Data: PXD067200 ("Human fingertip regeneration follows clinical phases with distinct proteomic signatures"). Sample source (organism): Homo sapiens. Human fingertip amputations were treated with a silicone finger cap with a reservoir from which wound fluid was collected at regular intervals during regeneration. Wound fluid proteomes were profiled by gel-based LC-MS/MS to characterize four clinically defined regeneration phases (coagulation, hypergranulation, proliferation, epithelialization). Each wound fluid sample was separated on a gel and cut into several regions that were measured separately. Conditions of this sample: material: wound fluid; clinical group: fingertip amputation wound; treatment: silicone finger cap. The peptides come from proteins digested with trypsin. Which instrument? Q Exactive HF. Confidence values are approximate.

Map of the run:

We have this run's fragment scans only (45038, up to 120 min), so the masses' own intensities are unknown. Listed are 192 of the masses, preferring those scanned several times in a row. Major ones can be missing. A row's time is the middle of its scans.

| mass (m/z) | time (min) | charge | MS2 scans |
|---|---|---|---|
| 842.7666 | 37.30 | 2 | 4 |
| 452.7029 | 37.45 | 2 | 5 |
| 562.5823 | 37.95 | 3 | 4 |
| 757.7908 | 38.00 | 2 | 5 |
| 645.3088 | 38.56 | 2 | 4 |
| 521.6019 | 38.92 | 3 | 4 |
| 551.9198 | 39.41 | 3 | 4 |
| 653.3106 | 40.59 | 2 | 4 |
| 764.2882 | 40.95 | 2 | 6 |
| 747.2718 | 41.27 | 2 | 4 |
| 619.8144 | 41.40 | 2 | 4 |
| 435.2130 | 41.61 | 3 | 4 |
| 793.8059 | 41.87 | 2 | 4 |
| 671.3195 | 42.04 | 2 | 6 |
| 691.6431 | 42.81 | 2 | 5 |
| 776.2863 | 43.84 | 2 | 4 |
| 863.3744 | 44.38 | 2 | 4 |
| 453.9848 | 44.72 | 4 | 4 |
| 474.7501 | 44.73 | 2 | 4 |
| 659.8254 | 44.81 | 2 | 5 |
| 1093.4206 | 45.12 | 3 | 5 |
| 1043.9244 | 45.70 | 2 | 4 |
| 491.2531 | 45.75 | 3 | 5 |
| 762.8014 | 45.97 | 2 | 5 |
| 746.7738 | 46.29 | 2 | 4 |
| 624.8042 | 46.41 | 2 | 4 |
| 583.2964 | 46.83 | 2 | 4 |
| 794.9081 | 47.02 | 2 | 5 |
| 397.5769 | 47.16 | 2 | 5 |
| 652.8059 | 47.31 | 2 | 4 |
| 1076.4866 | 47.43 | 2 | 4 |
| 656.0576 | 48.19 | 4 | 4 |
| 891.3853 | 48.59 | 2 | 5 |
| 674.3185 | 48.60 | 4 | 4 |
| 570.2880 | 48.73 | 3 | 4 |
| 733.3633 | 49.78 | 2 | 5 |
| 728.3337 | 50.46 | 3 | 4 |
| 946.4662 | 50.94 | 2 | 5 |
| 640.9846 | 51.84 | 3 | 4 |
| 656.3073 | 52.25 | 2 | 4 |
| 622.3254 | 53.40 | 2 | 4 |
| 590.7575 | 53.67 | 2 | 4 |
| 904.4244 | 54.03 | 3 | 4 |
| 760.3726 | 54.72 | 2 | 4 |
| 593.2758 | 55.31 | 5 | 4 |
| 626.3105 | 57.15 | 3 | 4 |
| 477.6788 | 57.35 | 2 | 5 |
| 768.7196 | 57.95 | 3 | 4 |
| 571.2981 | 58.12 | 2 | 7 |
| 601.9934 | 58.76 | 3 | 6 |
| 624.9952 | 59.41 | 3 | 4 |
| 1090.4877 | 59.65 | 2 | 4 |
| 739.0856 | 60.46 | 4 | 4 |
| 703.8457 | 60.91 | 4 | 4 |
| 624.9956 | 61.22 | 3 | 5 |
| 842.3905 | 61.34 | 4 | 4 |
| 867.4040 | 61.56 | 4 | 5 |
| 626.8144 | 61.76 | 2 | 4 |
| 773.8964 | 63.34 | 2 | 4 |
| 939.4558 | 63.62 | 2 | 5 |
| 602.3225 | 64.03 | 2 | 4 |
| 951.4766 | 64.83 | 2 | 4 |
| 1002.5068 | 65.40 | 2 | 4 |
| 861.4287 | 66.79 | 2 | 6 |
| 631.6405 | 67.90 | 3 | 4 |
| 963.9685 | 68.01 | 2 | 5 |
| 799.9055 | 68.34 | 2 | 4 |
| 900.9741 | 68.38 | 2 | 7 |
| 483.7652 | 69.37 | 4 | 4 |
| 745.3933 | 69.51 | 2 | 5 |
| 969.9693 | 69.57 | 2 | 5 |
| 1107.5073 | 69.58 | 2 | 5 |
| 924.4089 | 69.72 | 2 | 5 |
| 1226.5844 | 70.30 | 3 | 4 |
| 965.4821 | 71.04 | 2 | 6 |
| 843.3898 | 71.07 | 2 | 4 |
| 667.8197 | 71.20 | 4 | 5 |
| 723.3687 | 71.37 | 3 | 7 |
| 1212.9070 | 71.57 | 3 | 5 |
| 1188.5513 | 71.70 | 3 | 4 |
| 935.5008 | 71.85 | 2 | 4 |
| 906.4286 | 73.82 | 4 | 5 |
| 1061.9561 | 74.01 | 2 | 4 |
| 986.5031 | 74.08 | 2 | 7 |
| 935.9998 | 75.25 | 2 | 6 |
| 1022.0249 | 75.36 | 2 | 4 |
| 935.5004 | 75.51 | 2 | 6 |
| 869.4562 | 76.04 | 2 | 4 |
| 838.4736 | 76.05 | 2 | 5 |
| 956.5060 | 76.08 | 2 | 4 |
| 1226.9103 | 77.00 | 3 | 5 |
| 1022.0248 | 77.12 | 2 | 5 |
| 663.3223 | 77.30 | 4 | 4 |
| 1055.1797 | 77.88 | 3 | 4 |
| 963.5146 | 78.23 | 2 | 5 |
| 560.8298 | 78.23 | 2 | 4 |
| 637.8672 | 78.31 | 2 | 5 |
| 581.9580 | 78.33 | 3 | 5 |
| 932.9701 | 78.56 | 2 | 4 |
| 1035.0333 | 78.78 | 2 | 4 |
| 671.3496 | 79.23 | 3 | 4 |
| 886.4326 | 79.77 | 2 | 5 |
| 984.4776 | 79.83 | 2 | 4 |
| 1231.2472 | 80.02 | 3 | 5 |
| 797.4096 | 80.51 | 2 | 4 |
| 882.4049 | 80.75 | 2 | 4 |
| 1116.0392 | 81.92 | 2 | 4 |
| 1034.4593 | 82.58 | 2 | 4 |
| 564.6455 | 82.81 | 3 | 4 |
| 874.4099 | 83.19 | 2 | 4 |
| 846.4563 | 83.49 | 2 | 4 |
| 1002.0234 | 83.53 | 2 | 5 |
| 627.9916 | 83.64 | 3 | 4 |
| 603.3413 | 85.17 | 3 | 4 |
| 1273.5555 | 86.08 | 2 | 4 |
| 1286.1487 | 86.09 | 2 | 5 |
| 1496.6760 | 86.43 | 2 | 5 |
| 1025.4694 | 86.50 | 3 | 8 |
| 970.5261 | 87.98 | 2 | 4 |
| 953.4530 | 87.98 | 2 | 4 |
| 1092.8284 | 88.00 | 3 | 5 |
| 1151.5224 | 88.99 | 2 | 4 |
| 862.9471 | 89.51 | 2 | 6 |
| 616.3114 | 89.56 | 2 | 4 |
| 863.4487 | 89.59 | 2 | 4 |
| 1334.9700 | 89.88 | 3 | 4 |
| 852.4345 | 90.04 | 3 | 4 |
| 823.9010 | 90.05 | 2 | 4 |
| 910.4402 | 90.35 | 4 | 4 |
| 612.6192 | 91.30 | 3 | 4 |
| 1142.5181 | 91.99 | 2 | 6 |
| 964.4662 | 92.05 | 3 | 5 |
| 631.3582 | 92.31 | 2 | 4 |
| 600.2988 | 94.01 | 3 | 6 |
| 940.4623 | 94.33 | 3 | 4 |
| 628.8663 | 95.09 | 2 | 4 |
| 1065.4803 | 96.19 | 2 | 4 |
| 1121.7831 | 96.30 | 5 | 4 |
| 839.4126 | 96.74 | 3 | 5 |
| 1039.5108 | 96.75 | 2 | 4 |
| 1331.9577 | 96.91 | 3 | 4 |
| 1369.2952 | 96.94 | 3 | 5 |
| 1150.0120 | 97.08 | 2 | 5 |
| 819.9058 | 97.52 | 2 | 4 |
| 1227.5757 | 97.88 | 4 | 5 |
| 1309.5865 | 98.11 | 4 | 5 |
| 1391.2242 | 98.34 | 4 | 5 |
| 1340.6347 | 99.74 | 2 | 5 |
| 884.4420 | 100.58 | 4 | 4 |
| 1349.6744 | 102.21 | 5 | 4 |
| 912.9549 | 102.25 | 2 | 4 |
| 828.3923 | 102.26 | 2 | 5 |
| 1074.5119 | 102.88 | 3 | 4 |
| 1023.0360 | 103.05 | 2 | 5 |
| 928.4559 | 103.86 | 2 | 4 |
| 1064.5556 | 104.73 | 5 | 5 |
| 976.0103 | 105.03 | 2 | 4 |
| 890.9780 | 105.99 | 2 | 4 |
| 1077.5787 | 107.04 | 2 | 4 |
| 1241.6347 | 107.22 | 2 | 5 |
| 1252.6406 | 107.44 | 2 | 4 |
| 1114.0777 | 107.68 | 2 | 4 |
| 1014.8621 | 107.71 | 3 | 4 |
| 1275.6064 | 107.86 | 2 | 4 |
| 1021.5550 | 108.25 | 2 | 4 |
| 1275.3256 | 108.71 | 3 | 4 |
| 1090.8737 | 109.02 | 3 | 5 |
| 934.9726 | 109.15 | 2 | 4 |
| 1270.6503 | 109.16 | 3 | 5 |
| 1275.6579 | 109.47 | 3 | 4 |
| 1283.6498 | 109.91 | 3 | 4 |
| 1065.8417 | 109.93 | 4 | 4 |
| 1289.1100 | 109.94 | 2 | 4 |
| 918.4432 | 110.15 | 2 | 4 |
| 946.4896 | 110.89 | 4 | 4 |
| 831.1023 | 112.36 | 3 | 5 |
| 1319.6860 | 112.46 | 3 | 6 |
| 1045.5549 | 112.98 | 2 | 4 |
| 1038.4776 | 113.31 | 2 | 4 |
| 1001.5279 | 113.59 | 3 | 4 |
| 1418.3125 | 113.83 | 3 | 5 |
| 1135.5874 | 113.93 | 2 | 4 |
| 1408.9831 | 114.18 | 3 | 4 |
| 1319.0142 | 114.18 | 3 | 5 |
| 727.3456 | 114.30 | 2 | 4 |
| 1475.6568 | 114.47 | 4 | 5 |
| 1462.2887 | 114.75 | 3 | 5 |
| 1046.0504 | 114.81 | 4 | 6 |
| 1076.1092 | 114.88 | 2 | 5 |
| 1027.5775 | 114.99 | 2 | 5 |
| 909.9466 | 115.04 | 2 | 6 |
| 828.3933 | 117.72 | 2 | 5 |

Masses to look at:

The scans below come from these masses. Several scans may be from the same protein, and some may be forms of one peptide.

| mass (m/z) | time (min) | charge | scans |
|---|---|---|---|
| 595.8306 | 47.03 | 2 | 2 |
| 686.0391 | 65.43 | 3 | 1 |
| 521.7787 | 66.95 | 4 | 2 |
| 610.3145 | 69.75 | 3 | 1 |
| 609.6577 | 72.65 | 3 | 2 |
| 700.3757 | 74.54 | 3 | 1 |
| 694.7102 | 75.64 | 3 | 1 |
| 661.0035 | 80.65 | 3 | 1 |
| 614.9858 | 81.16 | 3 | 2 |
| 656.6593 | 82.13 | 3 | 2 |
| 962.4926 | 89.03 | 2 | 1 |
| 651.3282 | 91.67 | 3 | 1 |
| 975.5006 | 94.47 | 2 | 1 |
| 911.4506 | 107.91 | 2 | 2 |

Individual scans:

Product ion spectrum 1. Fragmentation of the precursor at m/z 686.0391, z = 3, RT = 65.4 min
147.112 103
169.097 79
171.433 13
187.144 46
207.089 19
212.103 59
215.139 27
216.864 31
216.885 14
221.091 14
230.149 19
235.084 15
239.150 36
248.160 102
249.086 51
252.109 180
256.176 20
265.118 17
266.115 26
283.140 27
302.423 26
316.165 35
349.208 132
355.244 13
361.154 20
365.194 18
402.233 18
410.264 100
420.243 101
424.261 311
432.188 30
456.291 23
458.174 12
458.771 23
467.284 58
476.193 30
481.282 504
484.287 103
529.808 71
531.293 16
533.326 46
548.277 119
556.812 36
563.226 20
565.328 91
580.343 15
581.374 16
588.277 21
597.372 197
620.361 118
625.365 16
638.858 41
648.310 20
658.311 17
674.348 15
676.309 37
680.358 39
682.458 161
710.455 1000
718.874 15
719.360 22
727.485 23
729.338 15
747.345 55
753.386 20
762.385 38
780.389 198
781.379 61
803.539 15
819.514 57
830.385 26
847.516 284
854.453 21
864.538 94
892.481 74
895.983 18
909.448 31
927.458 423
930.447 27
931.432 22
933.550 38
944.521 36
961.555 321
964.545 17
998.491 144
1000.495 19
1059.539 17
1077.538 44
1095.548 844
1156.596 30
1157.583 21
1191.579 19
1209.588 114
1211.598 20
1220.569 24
Marked peaks: 147.112 = y1 +K; 248.160 = y2 +T; 349.208 = y3 +T; 420.243 = y4 +A; 533.326 = y5 +L; 620.361 = y6 +S; 780.389 = y7 +C[Carbamidomethyl]; 927.458 = y8 +F; 998.491 = y9 +A; 1095.548 = y10 +P; 548.277 = y10++; 1209.588 = y11 +N; 256.176 = b2 +VR; 355.244 = b3 +V; 484.287 = b4 +E; 597.372 = b5 +L; 710.455 = b6 +L; 847.516 = b7 +H; 424.261 = b7++; 961.555 = b8 +N; 481.282 = b8++; 529.808 = b9++ +P; 565.328 = b10++ +A; 638.858 = b11++ +F; 718.874 = b12++ +C[Carbamidomethyl]; 762.385 = b13++ +S; 854.453 = b15++ +LA; 230.149 = y2-H2O; 402.233 = y4-H2O; 909.448 = y8-H2O; 1077.538 = y10-H2O; 1191.579 = y11-H2O; 239.150 = b2-NH3; 580.343 = b5-NH3; 944.521 = b8-NH3; 556.812 = b10-NH3++; 753.386 = b13-H2O++; 456.291 = a4; 682.458 = a6; 819.514 = a7; 680.358 = precursor-NH3+++; 169.097 = internal PA; 212.103 = internal NP; 252.109 = internal HN; 283.140 = internal NPA; 316.165 = internal PAF; 361.154 = internal C[Carbamidomethyl]SL; 365.194 = internal LHN; 432.188 = internal C[Carbamidomethyl]SLA; 476.193 = internal PAFC[Carbamidomethyl]; 563.226 = internal PAFC[Carbamidomethyl]S; 676.309 = internal PAFC[Carbamidomethyl]SL
Peptide: VRVELLHNPAFC[Carbamidomethyl]SLATTK
Confidence: confident

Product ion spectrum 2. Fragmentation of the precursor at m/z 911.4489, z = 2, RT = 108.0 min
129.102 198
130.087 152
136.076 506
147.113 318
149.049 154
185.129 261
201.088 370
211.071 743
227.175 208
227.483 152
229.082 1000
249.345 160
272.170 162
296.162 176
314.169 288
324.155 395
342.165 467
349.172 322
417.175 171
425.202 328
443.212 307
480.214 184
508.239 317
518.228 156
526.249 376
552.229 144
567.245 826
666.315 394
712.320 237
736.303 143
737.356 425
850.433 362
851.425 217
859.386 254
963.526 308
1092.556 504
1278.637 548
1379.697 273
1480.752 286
Marked peaks: 147.113 = y1 +K; 349.172 = y3 +SD; 480.214 = y4 +M; 567.245 = y5 +S; 666.315 = y6 +V; 737.356 = y7 +A; 850.433 = y8 +L; 963.526 = y9 +I; 1092.556 = y10 +E; 1278.637 = y11 +W; 1379.697 = y12 +T; 1480.752 = y13 +T; 229.082 = b2 +[Delta:H(2)C(2)]-DS; 342.165 = b3 +I; 443.212 = b4 +T; 859.386 = b7 +TWE; 129.102 = y1-H2O; 130.087 = y1-NH3; 211.071 = b2-H2O; 324.155 = b3-H2O; 425.202 = b4-H2O; 526.249 = b5-H2O; 712.320 = b6-H2O; 201.088 = a2; 314.169 = a3; 185.129 = internal LA; 227.175 = internal IL; 417.175 = internal TWE; 518.228 = internal TTWE
Peptide: [Delta:H(2)C(2)]-DSITTWEILAVSMSDK
Confidence: probable

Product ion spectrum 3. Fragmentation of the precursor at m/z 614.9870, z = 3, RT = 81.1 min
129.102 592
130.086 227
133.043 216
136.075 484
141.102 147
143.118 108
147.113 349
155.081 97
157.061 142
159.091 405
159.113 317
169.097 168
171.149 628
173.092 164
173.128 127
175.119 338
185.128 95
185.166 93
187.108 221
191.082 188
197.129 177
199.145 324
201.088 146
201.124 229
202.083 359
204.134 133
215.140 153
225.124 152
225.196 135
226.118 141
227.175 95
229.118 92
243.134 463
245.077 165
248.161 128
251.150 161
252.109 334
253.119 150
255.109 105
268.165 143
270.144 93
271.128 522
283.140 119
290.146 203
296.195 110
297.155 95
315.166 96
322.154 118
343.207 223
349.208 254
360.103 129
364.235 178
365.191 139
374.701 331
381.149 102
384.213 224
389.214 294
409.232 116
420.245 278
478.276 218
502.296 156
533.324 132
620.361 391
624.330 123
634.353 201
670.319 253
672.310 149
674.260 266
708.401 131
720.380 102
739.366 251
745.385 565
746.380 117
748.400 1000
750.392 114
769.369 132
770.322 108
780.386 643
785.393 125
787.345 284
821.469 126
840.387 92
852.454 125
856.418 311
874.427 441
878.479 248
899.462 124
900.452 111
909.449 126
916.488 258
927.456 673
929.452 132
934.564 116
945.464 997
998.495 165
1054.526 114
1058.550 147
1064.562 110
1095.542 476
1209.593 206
Relative to scan 1, this peptide measures about 213.16 Da lighter. Shared peaks include scan 1's y4, y5, y6, y7, y8, y9, y10 and y11. Shifted by that mass, divided by the ion's charge: that scan's b4 to 271.128 (b2 here), b5 to 384.213 (b3 here), b7 to 634.353 (b5 here), b8 to 748.400 (b6 here), b8++ to 374.701 (b6++ here).
Marked peaks: 147.113 = y1 +K; 248.161 = y2 +T; 349.208 = y3 +T; 420.245 = y4 +A; 533.324 = y5 +L; 620.361 = y6 +S; 780.386 = y7 +C[Carbamidomethyl]; 927.456 = y8 +F; 998.495 = y9 +A; 1095.542 = y10 +P; 1209.593 = y11 +N; 271.128 = b2 +[Acetyl]-VE; 384.213 = b3 +L; 634.353 = b5 +LH; 748.400 = b6 +N; 374.701 = b6++; 916.488 = b8 +PA; 129.102 = y1-H2O; 130.086 = y1-NH3; 909.449 = y8-H2O; 253.119 = b2-H2O; 899.462 = b8-NH3; 739.366 = b13-NH3++; 243.134 = a2; 283.140 = internal NPA; 364.235 = internal LLH; 365.191 = internal LHN; 478.276 = internal LLHN; 133.043 = Imm-C(cam)
Peptide: [Acetyl]-VELLHNPAFC[Carbamidomethyl]SLATTK
Confidence: likely

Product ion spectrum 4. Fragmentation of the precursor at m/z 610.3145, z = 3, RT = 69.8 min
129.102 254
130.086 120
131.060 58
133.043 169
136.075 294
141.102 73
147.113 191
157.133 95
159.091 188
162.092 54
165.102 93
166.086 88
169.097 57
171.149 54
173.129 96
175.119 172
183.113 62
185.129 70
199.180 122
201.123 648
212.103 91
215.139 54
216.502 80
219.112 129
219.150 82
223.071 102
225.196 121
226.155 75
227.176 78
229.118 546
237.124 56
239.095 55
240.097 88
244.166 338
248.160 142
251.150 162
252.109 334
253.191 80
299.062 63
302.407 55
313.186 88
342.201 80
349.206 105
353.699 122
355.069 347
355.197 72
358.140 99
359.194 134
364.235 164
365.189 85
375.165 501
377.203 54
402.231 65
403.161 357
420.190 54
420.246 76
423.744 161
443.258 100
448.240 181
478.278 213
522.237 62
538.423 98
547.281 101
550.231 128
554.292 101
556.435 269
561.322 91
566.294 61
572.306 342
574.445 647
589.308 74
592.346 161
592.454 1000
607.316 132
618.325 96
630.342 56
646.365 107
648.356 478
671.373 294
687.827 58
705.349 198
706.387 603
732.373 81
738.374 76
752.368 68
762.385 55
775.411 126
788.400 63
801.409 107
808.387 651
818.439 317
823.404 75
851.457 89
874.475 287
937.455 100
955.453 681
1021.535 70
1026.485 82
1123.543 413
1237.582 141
Marked peaks: 147.113 = y1 +K; 248.160 = y2 +T; 377.203 = y3 +T[Formyl]; 448.240 = y4 +A; 561.322 = y5 +L; 648.356 = y6 +S; 808.387 = y7 +C[Carbamidomethyl]; 955.453 = y8 +F; 1026.485 = y9 +A; 1123.543 = y10 +P; 1237.582 = y11 +N; 687.827 = y12++ +H; 229.118 = b2 +VE; 342.201 = b3 +L; 592.346 = b5 +LH; 706.387 = b6 +N; 353.699 = b6++; 874.475 = b8 +PA; 1021.535 = b9 +F; 129.102 = y1-H2O; 130.086 = y1-NH3; 359.194 = y3-H2O; 630.342 = y6-H2O; 201.123 = a2; 364.235 = internal LLH; 478.278 = internal LLHN; 133.043 = Imm-C(cam)
Peptide: VELLHNPAFC[Carbamidomethyl]SLAT[Formyl]TK
Confidence: probable

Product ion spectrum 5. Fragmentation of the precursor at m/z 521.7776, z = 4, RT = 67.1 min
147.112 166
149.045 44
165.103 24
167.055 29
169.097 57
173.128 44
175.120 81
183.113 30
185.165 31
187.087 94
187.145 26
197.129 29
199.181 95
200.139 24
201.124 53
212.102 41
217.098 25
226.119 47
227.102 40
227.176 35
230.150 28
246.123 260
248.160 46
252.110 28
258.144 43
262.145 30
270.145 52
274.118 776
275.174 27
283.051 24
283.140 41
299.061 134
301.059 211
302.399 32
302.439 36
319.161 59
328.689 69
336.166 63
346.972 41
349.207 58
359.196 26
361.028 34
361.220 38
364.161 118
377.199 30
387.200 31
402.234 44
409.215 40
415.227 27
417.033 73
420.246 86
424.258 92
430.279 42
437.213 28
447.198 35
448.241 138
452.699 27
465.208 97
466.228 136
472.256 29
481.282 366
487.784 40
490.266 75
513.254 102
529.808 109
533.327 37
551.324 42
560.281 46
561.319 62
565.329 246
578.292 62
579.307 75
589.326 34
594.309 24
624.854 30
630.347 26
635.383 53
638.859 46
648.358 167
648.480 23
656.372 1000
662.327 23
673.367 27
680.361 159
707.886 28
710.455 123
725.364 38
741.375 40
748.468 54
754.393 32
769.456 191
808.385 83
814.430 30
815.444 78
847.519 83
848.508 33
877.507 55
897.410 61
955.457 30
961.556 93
Relative to scan 1, this peptide measures about 27.99 Da heavier. Recurring here: scan 1's b9++, b10++, b11++, y1, y2, y3, y4 and y5. Shifted by that mass: that scan's y6 to 648.358, y7 to 808.385, y8 to 955.457.
Marked peaks: 147.112 = y1 +K; 248.160 = y2 +T; 349.207 = y3 +T; 420.246 = y4 +A; 533.327 = y5 +L; 648.358 = y6 +S[Formyl]; 808.385 = y7 +C[Carbamidomethyl]; 955.457 = y8 +F; 710.455 = b6; 847.519 = b7 +H; 424.258 = b7++; 961.556 = b8 +N; 481.282 = b8++; 529.808 = b9++ +P; 565.329 = b10++ +A; 638.859 = b11++ +F; 579.307 = b15+++; 230.150 = y2-H2O; 402.234 = y4-H2O; 630.347 = y6-H2O; 283.140 = internal NPA
Peptide: VRVELLHNPAFC[Carbamidomethyl]S[Formyl]LATTK
Confidence: likely
Next best: VRVELLHNPAFC[Carbamidomethyl]SLAT[Formyl]TK (unlikely)
The doubt is over which residue is modified.

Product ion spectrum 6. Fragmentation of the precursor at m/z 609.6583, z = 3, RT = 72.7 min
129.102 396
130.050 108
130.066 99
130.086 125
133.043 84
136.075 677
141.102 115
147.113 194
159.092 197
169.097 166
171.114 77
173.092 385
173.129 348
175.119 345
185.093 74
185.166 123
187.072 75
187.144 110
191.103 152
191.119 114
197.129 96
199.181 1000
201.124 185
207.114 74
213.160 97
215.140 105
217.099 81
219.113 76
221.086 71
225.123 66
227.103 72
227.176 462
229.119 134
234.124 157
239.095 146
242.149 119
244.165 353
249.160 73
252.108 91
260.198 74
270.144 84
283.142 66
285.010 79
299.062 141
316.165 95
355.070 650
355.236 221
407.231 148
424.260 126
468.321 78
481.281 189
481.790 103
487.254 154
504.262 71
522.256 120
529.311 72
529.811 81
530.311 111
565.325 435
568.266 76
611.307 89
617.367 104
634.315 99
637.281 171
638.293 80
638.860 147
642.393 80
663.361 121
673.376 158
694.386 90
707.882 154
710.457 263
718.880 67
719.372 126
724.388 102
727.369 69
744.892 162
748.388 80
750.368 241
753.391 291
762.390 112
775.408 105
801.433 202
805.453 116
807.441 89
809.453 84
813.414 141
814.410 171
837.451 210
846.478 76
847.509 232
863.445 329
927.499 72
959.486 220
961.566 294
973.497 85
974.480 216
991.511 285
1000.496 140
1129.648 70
Against scan 1, the neutral mass is about 229.14 Da lighter. Recurring here: scan 1's b7++, b8, b8++, b9++, b10++, b11++, b12++ and b13++. Moved by the same mass: scan 1's y4 to 191.103 (y2 here).
Marked peaks: 191.103 = y2 +AT; 710.457 = b6; 847.509 = b7 +H; 424.260 = b7++; 961.566 = b8 +N; 481.281 = b8++; 529.811 = b9++ +P; 1129.648 = b10 +A; 565.325 = b10++; 638.860 = b11++ +F; 718.880 = b12++ +C[Carbamidomethyl]; 762.390 = b13++ +S; 173.092 = y2-H2O; 753.391 = b13-H2O++; 133.043 = Imm-C(cam)
Peptide: VRVELLHNPAFC[Carbamidomethyl]SLAT
Confidence: confident

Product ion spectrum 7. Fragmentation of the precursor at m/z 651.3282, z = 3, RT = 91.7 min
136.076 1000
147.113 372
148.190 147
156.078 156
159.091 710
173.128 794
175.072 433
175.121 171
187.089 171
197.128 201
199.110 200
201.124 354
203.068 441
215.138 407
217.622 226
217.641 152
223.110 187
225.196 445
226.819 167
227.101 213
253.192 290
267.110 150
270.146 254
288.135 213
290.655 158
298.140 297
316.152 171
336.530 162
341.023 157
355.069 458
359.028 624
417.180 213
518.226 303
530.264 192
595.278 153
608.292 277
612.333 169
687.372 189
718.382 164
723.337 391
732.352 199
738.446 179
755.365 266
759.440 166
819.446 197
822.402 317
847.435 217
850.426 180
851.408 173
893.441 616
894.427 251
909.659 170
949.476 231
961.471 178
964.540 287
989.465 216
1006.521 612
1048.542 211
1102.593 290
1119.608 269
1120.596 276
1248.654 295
Marked peaks: 147.113 = y1 +K; 723.337 = y6; 822.402 = y7 +V; 893.441 = y8 +A; 1006.521 = y9 +L; 1119.608 = y10 +I; 1248.654 = y11 +E; 203.068 = b2 +DS; 316.152 = b3 +I; 1102.593 = y10-NH3; 298.140 = b3-H2O; 894.427 = b16-H2O++; 175.072 = a2; 417.180 = internal TWE; 518.226 = internal TTWE; 530.264 = internal TWEI; 159.091 = Imm-W
Peptide: DSITTWEILAVSMS[Formyl]DKK
Confidence: possible
Next best: DSITTWEILAVS[Formyl]MSDKK (possible)
The doubt is over which residue is modified.

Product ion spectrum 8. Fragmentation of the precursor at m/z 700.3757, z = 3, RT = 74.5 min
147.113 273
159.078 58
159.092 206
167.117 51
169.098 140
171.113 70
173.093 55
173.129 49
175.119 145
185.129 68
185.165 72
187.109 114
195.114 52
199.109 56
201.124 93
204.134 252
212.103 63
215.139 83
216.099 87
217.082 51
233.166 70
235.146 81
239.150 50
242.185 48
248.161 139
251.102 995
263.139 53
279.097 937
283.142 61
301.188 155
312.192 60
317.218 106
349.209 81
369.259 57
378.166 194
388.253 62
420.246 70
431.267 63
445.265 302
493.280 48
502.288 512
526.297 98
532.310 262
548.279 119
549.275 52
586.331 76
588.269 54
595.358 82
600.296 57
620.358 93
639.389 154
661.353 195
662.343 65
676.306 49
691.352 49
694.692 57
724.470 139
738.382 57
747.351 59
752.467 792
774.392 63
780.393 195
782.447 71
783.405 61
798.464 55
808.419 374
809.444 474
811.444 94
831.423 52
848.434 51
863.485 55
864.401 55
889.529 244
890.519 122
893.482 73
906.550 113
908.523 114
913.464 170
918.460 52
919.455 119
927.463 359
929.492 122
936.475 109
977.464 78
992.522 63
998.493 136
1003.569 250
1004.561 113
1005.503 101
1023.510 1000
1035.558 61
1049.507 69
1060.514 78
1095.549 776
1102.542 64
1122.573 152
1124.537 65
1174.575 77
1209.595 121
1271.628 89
Marked peaks: none made
Peptide: no confident match

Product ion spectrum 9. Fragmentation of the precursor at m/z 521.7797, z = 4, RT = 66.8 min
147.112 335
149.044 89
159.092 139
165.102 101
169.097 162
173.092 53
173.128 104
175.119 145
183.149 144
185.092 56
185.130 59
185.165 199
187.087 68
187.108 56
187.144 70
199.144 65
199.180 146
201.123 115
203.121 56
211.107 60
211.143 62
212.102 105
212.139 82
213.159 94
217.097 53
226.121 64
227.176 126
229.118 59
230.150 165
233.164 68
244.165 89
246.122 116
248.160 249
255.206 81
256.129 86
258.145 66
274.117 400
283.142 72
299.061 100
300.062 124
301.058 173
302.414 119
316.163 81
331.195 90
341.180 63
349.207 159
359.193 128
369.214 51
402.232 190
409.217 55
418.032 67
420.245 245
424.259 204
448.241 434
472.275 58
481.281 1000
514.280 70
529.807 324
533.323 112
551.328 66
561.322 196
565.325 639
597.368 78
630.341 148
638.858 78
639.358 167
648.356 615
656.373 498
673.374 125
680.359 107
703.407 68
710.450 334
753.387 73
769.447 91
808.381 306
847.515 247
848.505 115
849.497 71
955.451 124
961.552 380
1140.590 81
Against scan 1, the neutral mass is about 27.99 Da heavier. The peaks in common include scan 1's b9++, b10++, b11++, y1, y2, y3, y4 and y5. Shifted by that mass: that scan's y6 to 648.356, y7 to 808.381, y8 to 955.451.
Marked peaks: 147.112 = y1 +K; 248.160 = y2 +T; 349.207 = y3 +T; 420.245 = y4 +A; 533.323 = y5 +L; 648.356 = y6 +S[Formyl]; 808.381 = y7 +C[Carbamidomethyl]; 955.451 = y8 +F; 597.368 = b5; 710.450 = b6 +L; 847.515 = b7 +H; 424.259 = b7++; 961.552 = b8 +N; 481.281 = b8++; 529.807 = b9++ +P; 565.325 = b10++ +A; 638.858 = b11++ +F; 230.150 = y2-H2O; 331.195 = y3-H2O; 402.232 = y4-H2O; 630.341 = y6-H2O; 316.163 = y6-NH3++; 472.275 = b8-H2O++; 169.097 = internal PA; 173.092 = internal AT; 185.130 = internal LA; 199.180 = internal LL-CO; 201.123 = internal VE-CO; 211.107 = internal VE-H2O; 212.102 = internal NP; 227.176 = internal LL; 229.118 = internal VE; 283.142 = internal NPA
Peptide: VRVELLHNPAFC[Carbamidomethyl]S[Formyl]LATTK
Confidence: likely

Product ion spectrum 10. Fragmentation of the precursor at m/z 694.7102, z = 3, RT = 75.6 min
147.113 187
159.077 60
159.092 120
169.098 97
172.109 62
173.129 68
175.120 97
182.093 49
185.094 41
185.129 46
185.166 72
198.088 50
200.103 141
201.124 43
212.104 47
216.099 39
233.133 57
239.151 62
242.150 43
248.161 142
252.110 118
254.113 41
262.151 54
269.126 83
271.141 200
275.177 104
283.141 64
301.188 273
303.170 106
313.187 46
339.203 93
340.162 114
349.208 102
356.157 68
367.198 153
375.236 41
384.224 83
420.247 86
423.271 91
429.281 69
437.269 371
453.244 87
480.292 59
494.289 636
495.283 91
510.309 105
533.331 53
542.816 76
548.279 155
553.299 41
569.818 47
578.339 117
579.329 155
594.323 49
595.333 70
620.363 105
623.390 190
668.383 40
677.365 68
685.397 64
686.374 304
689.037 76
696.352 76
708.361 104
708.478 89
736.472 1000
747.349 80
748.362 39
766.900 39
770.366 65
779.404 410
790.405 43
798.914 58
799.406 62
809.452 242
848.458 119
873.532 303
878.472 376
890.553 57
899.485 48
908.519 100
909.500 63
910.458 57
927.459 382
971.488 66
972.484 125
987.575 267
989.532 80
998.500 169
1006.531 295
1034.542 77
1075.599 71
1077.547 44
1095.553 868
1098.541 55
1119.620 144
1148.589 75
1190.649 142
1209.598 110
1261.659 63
Marked peaks: 147.113 = y1 +K; 248.161 = y2 +T; 349.208 = y3 +T; 420.247 = y4 +A; 533.331 = y5 +L; 620.363 = y6 +S; 927.459 = y8 +FC[Carbamidomethyl]; 998.500 = y9 +A; 1095.553 = y10 +P; 548.279 = y10++; 1209.598 = y11 +N; 510.309 = b4; 623.390 = b5 +L; 736.472 = b6 +L; 873.532 = b7 +H; 437.269 = b7++; 987.575 = b8 +N; 494.289 = b8++; 542.816 = b9++ +P; 578.339 = b10++ +A; 1077.547 = y10-H2O; 569.818 = b10-NH3++; 708.478 = a6; 689.037 = precursor-NH3+++; 169.098 = internal PA; 173.129 = internal SL-CO; 185.129 = internal LA; 201.124 = internal SL; 212.104 = internal NP; 252.110 = internal HN; 283.141 = internal NPA
Peptide: [Delta:H(2)C(2)]-VRVELLHNPAFC[Carbamidomethyl]SLATTK
Confidence: unlikely

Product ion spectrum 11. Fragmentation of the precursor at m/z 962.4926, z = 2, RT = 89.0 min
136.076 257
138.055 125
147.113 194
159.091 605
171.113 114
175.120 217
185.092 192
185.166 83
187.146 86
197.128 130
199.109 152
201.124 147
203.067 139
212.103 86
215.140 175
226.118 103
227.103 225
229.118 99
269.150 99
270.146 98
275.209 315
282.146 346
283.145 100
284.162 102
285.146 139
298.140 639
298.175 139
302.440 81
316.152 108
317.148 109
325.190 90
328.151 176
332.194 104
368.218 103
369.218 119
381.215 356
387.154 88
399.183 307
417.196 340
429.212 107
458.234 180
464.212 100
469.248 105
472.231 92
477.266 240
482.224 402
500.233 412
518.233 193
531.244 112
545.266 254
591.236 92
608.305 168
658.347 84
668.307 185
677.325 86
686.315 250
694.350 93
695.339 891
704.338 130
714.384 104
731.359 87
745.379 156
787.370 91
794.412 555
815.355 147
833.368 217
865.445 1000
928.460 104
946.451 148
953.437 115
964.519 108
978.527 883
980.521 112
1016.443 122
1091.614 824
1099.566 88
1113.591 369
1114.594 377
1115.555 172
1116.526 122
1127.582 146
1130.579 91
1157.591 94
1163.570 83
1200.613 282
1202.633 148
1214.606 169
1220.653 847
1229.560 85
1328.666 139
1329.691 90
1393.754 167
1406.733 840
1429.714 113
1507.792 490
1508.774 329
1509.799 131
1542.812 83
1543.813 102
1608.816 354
Marked peaks: 147.113 = y1 +K; 275.209 = y2 +K; 477.266 = y4 +SD; 608.305 = y5 +M; 695.339 = y6 +S; 794.412 = y7 +V; 865.445 = y8 +A; 978.527 = y9 +L; 1091.614 = y10 +I; 1220.653 = y11 +E; 1406.733 = y12 +W; 1507.792 = y13 +T; 1608.816 = y14 +T; 203.067 = b2 +DS; 316.152 = b3 +I; 417.196 = b4 +T; 833.368 = b7 +TWE; 946.451 = b8 +I; 1130.579 = b10 +LA; 677.325 = y6-H2O; 1202.633 = y11-H2O; 745.379 = y13-H2O++; 298.140 = b3-H2O; 399.183 = b4-H2O; 500.233 = b5-H2O; 686.315 = b6-H2O; 815.355 = b7-H2O; 1429.714 = b13-H2O; 171.113 = internal AV; 187.146 = internal IT-CO; 197.128 = internal IT-H2O; 201.124 = internal SI; 215.140 = internal IT; 429.212 = internal WEI; 159.091 = Imm-W
Peptide: DSITTWEILAVSMSDKK
Confidence: confident

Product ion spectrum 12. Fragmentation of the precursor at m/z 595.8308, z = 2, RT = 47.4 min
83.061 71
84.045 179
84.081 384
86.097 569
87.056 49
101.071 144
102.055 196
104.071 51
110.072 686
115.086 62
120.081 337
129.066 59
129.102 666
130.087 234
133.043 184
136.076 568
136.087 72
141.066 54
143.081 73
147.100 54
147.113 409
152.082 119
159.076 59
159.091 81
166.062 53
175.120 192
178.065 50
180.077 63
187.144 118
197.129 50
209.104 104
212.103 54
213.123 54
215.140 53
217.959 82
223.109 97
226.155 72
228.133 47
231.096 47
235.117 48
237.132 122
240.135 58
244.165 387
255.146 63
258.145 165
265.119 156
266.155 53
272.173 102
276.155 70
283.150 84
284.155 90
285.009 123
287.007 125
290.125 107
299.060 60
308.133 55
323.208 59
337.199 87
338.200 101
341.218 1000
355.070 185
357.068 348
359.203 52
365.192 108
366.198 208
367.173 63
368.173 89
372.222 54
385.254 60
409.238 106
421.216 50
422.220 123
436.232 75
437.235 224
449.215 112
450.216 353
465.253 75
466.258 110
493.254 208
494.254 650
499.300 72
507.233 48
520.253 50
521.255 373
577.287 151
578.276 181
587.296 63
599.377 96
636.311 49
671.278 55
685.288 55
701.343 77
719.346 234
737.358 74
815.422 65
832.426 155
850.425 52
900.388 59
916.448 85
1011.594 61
Marked peaks: 147.113 = y1 +K; 244.165 = y2 +P; 341.218 = y3 +P; 180.077 = b1 +[Acetyl]-H; 308.133 = b2 +Q; 636.311 = b5 +QTV; 737.358 = b6 +T; 129.102 = y1-H2O; 130.087 = y1-NH3; 226.155 = y2-H2O; 323.208 = y3-H2O; 290.125 = b2-H2O; 719.346 = b6-H2O; 832.426 = b7-H2O; 152.082 = a1; 84.045 = Imm-Q-NH3; 84.081 = Imm-K-NH3; 86.097 = Imm-L/I; 101.071 = Imm-Q; 110.072 = Imm-H
Peptide: [Acetyl]-HQQTVTIPPK
Confidence: probable

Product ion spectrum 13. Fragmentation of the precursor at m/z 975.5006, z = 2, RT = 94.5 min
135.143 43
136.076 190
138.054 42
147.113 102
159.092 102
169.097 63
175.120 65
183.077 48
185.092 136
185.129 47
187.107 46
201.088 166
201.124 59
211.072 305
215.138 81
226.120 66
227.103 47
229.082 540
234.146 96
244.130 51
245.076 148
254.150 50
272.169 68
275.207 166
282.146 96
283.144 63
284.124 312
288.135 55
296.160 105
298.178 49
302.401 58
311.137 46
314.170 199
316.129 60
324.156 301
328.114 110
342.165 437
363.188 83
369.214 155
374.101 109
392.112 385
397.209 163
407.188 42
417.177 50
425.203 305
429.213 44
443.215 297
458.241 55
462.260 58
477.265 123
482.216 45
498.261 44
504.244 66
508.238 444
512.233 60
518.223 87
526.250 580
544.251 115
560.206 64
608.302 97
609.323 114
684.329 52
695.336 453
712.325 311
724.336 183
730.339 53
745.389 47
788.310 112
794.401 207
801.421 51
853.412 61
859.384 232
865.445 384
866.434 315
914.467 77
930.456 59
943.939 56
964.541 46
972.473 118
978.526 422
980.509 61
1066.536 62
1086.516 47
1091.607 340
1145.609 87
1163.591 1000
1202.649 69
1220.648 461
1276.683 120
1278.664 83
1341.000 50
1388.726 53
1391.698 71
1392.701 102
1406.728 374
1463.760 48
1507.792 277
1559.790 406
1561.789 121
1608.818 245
Relative to scan 11, this peptide measures about 26.02 Da heavier. Recurring here: that scan's y7, y8, y9, y10, y11, y12, y13 and y14. Moved by the same mass: scan 11's b2 to 229.082, b3 to 342.165, b4 to 443.215, b7 to 859.384, b8 to 972.473.
Marked peaks: 147.113 = y1 +K; 275.207 = y2 +K; 477.265 = y4 +SD; 608.302 = y5 +M; 695.336 = y6 +S; 794.401 = y7 +V; 865.445 = y8 +A; 978.526 = y9 +L; 1091.607 = y10 +I; 1220.648 = y11 +E; 1406.728 = y12 +W; 1507.792 = y13 +T; 1608.818 = y14 +T; 229.082 = b2 +[Delta:H(2)C(2)]-DS; 342.165 = b3 +I; 443.215 = b4 +T; 544.251 = b5 +T; 730.339 = b6 +W; 859.384 = b7 +E; 972.473 = b8 +I; 1202.649 = y11-H2O; 1388.726 = y12-H2O; 745.389 = y13-H2O++; 211.072 = b2-H2O; 324.156 = b3-H2O; 425.203 = b4-H2O; 526.250 = b5-H2O; 712.325 = b6-H2O; 201.088 = a2; 314.170 = a3; 169.097 = internal VS-H2O; 185.129 = internal LA; 187.107 = internal VS; 201.124 = internal SI; 215.138 = internal IT; 244.130 = internal DK; 288.135 = internal TW; 316.129 = internal WE; 417.177 = internal TWE; 429.213 = internal WEI; 518.223 = internal TTWE; 159.092 = Imm-W
Peptide: [Delta:H(2)C(2)]-DSITTWEILAVSMSDKK
Confidence: probable

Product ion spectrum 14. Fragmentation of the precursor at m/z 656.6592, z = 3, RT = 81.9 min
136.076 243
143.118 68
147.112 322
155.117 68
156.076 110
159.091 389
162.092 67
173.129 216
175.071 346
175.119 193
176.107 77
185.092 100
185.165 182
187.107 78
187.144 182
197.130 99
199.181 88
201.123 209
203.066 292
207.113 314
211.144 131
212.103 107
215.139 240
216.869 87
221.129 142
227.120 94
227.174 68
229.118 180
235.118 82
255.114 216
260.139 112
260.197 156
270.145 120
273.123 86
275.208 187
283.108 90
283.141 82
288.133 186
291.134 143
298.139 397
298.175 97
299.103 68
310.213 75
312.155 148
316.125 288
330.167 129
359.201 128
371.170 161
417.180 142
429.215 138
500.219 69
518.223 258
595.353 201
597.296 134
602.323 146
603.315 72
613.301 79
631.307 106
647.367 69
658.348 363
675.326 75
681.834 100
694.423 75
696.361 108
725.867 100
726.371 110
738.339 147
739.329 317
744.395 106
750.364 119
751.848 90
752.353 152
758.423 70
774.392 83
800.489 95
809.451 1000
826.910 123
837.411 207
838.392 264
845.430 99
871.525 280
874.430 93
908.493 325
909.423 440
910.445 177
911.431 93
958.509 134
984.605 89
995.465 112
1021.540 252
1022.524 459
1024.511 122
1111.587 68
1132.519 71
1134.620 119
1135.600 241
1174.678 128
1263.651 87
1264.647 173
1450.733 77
Marked peaks: 147.112 = y1 +K; 275.208 = y2 +K; 739.329 = y6; 838.392 = y7 +V; 909.423 = y8 +A; 1022.524 = y9 +L; 1135.600 = y10 +I; 1264.647 = y11 +E; 1450.733 = y12 +W; 725.867 = y12++; 826.910 = y14++ +TT; 203.066 = b2 +DS; 911.431 = b16++; 187.107 = y3-NH3++; 675.326 = y6-CH4SO; 845.430 = y8-CH4SO; 298.139 = b3-H2O; 175.071 = a2; 429.215 = internal WEI; 518.223 = internal TTWE; 159.091 = Imm-W; 726.371 = y12++ M+1
Peptide: DSITTWEILAVS[Formyl]M[Oxidation]SDKK
Confidence: possible
Next best: DSITTWEILAVSM[Oxidation]S[Formyl]DKK (possible)
The doubt is over which residue is modified.

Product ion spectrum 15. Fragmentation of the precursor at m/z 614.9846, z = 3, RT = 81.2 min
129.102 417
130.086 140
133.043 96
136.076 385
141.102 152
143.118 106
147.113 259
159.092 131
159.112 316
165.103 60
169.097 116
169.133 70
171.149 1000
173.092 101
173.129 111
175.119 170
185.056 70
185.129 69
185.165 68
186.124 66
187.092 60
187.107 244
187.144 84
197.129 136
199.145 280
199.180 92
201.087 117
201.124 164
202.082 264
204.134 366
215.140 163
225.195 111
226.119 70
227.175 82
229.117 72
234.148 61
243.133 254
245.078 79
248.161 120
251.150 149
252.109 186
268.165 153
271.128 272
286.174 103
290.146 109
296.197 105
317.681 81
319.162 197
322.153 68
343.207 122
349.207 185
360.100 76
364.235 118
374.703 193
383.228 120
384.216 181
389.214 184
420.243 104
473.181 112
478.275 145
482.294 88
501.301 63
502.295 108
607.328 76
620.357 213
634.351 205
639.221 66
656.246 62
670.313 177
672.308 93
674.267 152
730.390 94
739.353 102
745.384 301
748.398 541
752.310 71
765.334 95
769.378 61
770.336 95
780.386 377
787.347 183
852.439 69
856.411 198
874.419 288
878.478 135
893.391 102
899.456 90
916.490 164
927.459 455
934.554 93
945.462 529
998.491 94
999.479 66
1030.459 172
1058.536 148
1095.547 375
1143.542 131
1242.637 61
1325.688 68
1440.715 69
Against scan 1, the neutral mass is about 213.16 Da lighter. Shared peaks include that scan's y2, y3, y4, y6, y7, y8, y9 and y10. Moved by the same mass, divided by the ion's charge: that scan's b4 to 271.128 (b2 here), b5 to 384.216 (b3 here), b7 to 634.351 (b5 here), b7++ to 317.681 (b5++ here), b8 to 748.398 (b6 here).
Marked peaks: 147.113 = y1 +K; 248.161 = y2 +T; 349.207 = y3 +T; 420.243 = y4 +A; 620.357 = y6 +SL; 780.386 = y7 +C[Carbamidomethyl]; 927.459 = y8 +F; 998.491 = y9 +A; 1095.547 = y10 +P; 271.128 = b2 +[Acetyl]-VE; 384.216 = b3 +L; 634.351 = b5 +LH; 317.681 = b5++; 748.398 = b6 +N; 374.703 = b6++; 916.490 = b8 +PA; 129.102 = y1-H2O; 130.086 = y1-NH3; 730.390 = b6-H2O; 899.456 = b8-NH3; 739.353 = b13-NH3++; 243.133 = a2; 268.165 = internal LAT-H2O; 286.174 = internal LAT; 364.235 = internal LLH; 478.275 = internal LLHN; 133.043 = Imm-C(cam)
Peptide: [Acetyl]-VELLHNPAFC[Carbamidomethyl]SLATTK
Confidence: probable

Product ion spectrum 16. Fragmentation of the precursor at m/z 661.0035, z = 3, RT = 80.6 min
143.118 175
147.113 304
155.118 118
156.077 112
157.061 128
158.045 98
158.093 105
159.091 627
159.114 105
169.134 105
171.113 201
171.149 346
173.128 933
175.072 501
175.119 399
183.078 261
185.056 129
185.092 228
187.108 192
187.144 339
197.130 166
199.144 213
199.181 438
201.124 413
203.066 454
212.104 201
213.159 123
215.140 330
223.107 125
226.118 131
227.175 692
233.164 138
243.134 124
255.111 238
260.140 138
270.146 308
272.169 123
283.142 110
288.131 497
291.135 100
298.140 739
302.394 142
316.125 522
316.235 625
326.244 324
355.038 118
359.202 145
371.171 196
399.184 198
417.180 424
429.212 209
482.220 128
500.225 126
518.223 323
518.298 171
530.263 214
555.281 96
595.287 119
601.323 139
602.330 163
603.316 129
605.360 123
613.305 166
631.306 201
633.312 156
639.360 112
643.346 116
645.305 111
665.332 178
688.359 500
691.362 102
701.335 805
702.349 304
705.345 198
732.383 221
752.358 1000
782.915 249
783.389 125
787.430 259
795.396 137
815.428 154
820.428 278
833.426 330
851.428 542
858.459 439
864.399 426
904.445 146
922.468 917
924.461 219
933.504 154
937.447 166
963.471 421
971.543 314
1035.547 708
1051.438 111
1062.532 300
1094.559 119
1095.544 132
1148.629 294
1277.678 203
Marked peaks: 147.113 = y1 +K; 665.332 = y5; 752.358 = y6 +S; 851.428 = y7 +V; 922.468 = y8 +A; 1035.547 = y9 +L; 1148.629 = y10 +I; 1277.678 = y11 +E; 732.383 = y12++ +W; 782.915 = y13++ +T; 833.426 = y14++ +T; 933.504 = y16++ +SI; 203.066 = b2 +DS; 904.445 = y8-H2O; 185.056 = b2-H2O; 298.140 = b3-H2O; 399.184 = b4-H2O; 500.225 = b5-H2O; 175.072 = a2; 417.180 = internal TWE; 429.212 = internal WEI; 518.223 = internal TTWE; 530.263 = internal TWEI; 159.091 = Imm-W
Peptide: DSITTWEILAVSMSDK[Carbamidomethyl]K
Confidence: unlikely
Next best: DSITTWEILAVSMSD[Carbamidomethyl]KK (unlikely); DSITTWEILAVSM[Carbamidomethyl]SDKK (unlikely)
The doubt is over which residue is modified.

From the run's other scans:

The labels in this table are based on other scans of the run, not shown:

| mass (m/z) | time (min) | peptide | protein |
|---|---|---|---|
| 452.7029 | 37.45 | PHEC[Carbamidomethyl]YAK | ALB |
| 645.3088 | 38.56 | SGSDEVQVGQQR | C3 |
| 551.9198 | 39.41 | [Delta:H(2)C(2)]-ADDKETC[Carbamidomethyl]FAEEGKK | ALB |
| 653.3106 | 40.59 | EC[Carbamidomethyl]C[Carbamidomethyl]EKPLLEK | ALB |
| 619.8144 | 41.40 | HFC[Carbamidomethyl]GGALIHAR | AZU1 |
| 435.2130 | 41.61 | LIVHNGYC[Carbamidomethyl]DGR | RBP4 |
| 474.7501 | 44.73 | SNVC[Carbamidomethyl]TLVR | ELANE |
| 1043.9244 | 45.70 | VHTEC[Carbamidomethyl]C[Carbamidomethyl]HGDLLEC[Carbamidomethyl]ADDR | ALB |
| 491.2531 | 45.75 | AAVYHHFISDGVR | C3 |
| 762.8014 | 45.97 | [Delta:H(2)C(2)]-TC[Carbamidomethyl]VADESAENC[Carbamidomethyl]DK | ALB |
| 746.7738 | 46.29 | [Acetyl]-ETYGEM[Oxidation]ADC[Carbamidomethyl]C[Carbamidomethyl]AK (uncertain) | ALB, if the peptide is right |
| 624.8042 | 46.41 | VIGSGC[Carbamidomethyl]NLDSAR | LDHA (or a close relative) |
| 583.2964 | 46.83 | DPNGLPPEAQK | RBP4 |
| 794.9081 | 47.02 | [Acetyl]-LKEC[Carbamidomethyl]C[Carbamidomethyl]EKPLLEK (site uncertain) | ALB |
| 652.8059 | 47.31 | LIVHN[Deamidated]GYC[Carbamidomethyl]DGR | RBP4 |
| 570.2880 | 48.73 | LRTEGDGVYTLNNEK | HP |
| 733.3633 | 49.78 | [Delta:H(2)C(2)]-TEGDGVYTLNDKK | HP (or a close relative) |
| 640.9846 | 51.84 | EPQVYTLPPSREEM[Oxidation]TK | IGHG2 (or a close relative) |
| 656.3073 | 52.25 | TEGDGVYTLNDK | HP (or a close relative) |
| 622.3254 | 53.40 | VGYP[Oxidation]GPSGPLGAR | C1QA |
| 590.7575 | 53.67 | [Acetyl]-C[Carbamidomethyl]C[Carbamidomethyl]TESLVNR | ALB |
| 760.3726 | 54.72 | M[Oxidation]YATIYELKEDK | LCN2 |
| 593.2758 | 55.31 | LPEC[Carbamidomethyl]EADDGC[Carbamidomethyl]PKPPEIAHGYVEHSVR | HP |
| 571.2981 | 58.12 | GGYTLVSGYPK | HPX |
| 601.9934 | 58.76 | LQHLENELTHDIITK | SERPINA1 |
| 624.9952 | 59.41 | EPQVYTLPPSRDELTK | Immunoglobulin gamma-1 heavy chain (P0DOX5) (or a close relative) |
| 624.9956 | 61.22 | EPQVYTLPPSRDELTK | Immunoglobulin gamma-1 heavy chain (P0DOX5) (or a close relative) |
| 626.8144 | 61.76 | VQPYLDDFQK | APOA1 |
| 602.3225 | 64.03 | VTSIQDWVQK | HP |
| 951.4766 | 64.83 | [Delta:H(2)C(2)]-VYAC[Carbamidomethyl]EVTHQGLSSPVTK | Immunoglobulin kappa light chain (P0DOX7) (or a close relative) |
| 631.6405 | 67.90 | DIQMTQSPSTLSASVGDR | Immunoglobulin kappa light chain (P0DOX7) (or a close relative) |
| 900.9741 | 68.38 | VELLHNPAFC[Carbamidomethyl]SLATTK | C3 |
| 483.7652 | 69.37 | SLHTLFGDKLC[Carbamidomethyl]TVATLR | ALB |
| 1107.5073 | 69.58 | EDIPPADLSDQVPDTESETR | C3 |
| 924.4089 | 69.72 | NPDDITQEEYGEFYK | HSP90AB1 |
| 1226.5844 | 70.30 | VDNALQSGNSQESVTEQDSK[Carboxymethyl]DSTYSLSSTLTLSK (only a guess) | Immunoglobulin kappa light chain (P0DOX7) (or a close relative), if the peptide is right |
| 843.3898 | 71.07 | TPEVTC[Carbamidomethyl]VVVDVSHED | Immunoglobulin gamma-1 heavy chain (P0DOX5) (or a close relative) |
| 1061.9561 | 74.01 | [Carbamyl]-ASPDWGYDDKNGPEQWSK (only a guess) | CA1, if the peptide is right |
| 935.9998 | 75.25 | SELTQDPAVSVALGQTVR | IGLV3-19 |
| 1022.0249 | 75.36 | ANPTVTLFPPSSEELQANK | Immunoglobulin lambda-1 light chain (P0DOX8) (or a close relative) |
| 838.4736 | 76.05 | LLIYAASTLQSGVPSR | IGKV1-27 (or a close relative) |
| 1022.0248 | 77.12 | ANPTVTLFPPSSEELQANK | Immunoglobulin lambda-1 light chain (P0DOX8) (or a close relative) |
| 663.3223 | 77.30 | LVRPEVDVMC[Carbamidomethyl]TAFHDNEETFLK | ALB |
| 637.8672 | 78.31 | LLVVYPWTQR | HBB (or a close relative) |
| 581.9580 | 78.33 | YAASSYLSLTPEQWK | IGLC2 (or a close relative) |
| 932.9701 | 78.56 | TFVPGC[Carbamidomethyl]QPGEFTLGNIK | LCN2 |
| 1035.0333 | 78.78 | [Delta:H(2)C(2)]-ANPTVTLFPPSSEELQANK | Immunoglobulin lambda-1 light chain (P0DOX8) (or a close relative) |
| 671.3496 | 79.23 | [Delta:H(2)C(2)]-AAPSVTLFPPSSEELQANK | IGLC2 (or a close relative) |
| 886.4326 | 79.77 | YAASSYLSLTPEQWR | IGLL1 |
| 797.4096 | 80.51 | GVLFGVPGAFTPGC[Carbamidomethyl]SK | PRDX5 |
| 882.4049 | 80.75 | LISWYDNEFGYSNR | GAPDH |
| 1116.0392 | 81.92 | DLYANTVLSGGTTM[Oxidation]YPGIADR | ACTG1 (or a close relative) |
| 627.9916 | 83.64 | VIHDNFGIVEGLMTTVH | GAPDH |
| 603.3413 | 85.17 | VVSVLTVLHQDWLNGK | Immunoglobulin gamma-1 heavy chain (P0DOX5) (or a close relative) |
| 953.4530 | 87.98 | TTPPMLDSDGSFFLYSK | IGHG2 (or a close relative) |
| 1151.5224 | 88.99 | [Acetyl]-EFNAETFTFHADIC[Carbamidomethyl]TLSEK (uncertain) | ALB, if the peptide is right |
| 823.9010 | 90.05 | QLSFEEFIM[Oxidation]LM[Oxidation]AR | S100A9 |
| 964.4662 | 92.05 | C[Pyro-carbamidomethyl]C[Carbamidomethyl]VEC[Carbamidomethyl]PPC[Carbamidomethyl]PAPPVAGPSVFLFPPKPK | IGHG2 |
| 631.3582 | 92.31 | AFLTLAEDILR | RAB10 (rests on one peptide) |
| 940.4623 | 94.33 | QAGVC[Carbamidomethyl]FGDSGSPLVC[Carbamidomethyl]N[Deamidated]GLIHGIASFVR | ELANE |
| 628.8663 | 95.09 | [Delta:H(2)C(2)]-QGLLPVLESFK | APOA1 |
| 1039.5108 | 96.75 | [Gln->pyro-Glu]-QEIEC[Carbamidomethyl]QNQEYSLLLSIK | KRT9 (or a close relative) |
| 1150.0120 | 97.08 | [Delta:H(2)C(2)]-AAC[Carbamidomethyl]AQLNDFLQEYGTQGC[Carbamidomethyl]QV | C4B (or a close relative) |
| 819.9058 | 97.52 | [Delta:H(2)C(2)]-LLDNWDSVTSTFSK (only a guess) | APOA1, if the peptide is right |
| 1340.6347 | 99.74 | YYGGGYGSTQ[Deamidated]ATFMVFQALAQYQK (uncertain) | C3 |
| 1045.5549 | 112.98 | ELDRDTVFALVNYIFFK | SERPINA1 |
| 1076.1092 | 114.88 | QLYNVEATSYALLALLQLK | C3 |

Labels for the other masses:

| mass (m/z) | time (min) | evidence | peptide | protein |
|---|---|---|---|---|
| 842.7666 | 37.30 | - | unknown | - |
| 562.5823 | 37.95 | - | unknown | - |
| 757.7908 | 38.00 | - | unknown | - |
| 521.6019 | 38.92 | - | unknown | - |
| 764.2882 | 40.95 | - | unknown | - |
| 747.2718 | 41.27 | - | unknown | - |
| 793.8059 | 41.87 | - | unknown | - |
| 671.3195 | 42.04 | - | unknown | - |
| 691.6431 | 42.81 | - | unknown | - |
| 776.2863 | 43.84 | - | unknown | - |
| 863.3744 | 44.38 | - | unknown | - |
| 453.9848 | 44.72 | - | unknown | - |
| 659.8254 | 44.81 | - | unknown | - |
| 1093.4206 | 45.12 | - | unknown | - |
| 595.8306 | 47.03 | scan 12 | [Acetyl]-HQQTVTIPPK | C3 |
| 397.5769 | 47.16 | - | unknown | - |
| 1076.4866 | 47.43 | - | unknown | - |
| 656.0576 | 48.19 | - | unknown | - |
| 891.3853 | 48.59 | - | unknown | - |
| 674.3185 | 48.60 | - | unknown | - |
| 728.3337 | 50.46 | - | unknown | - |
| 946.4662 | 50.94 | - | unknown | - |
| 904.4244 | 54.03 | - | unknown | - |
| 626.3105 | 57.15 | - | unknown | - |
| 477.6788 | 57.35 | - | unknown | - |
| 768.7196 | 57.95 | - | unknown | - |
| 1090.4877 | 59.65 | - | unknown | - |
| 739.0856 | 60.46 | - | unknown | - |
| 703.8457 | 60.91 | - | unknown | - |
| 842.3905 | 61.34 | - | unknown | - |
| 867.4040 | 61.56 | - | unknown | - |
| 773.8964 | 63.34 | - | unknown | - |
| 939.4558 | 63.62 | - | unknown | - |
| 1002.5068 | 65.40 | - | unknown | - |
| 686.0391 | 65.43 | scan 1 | VRVELLHNPAFC[Carbamidomethyl]SLATTK | C3 |
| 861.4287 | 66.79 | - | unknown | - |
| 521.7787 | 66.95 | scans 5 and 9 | VRVELLHNPAFC[Carbamidomethyl]S[Formyl]LATTK (site uncertain) | C3 |
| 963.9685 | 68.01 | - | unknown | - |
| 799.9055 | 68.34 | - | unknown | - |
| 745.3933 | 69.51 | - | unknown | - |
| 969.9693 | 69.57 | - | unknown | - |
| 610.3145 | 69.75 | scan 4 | VELLHNPAFC[Carbamidomethyl]SLAT[Formyl]TK | C3 |
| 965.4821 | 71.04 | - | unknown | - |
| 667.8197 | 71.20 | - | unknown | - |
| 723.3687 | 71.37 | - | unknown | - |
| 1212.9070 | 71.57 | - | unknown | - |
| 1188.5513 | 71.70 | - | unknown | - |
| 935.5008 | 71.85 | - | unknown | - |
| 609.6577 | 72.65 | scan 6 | VRVELLHNPAFC[Carbamidomethyl]SLAT | C3 |
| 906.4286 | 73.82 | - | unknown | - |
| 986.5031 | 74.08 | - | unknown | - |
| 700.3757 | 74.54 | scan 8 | unknown | - |
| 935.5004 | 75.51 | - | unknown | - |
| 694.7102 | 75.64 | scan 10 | [Delta:H(2)C(2)]-VRVELLHNPAFC[Carbamidomethyl]SLATTK (only a guess) | C3, if the peptide is right |
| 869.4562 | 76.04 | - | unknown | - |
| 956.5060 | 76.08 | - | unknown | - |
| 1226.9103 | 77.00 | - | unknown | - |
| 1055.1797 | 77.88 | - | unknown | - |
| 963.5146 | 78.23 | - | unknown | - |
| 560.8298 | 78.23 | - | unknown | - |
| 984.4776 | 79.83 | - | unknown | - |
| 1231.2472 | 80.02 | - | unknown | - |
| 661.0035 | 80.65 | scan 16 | DSITTWEILAVSMSDK[Carbamidomethyl]K (only a guess) | C3, if the peptide is right |
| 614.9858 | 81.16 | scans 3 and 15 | [Acetyl]-VELLHNPAFC[Carbamidomethyl]SLATTK | C3 |
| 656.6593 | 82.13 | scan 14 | DSITTWEILAVS[Formyl]M[Oxidation]SDKK (site uncertain) | C3 |
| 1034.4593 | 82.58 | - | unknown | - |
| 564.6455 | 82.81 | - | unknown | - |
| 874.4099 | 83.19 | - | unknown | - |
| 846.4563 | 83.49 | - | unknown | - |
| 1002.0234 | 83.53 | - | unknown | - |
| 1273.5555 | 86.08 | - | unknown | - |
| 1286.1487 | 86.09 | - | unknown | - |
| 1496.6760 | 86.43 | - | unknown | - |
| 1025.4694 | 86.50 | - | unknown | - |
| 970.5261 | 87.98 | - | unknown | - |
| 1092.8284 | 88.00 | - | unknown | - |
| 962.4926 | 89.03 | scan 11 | DSITTWEILAVSMSDKK | C3 |
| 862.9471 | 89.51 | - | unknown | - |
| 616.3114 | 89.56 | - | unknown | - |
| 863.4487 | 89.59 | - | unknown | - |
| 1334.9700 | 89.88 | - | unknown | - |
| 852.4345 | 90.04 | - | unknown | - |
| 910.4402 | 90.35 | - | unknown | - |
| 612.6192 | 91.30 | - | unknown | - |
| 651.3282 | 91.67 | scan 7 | DSITTWEILAVSMS[Formyl]DKK (site uncertain) | C3 |
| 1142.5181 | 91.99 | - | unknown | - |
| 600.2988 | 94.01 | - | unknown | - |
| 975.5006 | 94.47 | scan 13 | [Delta:H(2)C(2)]-DSITTWEILAVSMSDKK | C3 |
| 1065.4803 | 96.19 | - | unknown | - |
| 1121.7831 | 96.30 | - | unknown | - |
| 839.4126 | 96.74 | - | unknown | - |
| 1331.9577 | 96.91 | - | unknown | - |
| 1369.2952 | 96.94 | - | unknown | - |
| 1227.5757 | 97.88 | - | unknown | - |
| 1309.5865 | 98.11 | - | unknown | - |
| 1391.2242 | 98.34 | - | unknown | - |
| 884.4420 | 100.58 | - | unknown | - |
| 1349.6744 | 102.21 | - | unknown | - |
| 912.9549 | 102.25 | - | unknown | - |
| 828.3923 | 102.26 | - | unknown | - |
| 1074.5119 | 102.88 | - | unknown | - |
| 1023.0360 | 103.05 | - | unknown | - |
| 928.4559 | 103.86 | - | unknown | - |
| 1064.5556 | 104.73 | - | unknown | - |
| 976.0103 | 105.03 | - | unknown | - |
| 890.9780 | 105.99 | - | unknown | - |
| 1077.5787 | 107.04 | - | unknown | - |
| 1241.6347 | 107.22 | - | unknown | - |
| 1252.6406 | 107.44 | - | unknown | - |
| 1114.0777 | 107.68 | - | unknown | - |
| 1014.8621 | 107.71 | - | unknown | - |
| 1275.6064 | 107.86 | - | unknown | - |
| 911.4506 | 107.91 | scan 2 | [Delta:H(2)C(2)]-DSITTWEILAVSMSDK | C3 |
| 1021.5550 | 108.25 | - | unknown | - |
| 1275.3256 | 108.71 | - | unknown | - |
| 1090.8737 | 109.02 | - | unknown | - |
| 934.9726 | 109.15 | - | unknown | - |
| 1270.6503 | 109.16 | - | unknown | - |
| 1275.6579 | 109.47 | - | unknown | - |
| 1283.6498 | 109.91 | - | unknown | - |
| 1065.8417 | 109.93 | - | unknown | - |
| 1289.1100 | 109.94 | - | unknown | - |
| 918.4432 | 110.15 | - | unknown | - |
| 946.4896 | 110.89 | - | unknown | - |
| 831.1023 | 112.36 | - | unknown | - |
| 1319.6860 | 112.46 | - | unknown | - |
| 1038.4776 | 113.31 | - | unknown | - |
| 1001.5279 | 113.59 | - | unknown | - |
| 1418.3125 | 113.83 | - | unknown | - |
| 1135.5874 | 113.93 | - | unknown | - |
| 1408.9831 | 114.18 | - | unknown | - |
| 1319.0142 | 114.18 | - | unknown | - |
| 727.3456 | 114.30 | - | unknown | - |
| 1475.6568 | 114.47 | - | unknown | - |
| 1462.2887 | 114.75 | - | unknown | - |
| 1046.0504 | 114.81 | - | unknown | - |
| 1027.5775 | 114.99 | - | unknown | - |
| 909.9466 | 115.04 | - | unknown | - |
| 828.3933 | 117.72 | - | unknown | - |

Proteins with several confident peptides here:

- Scans 1, 2, 4, 5, 6, 7, 11, 12, 13, 14 and 15: 6 peptides of Complement C3 (C3, P01024). These scans cover residues 797-813, 862-879 and 882-891 of its 1663 residues. Scans 3, 9, 10 and 16 may belong here too.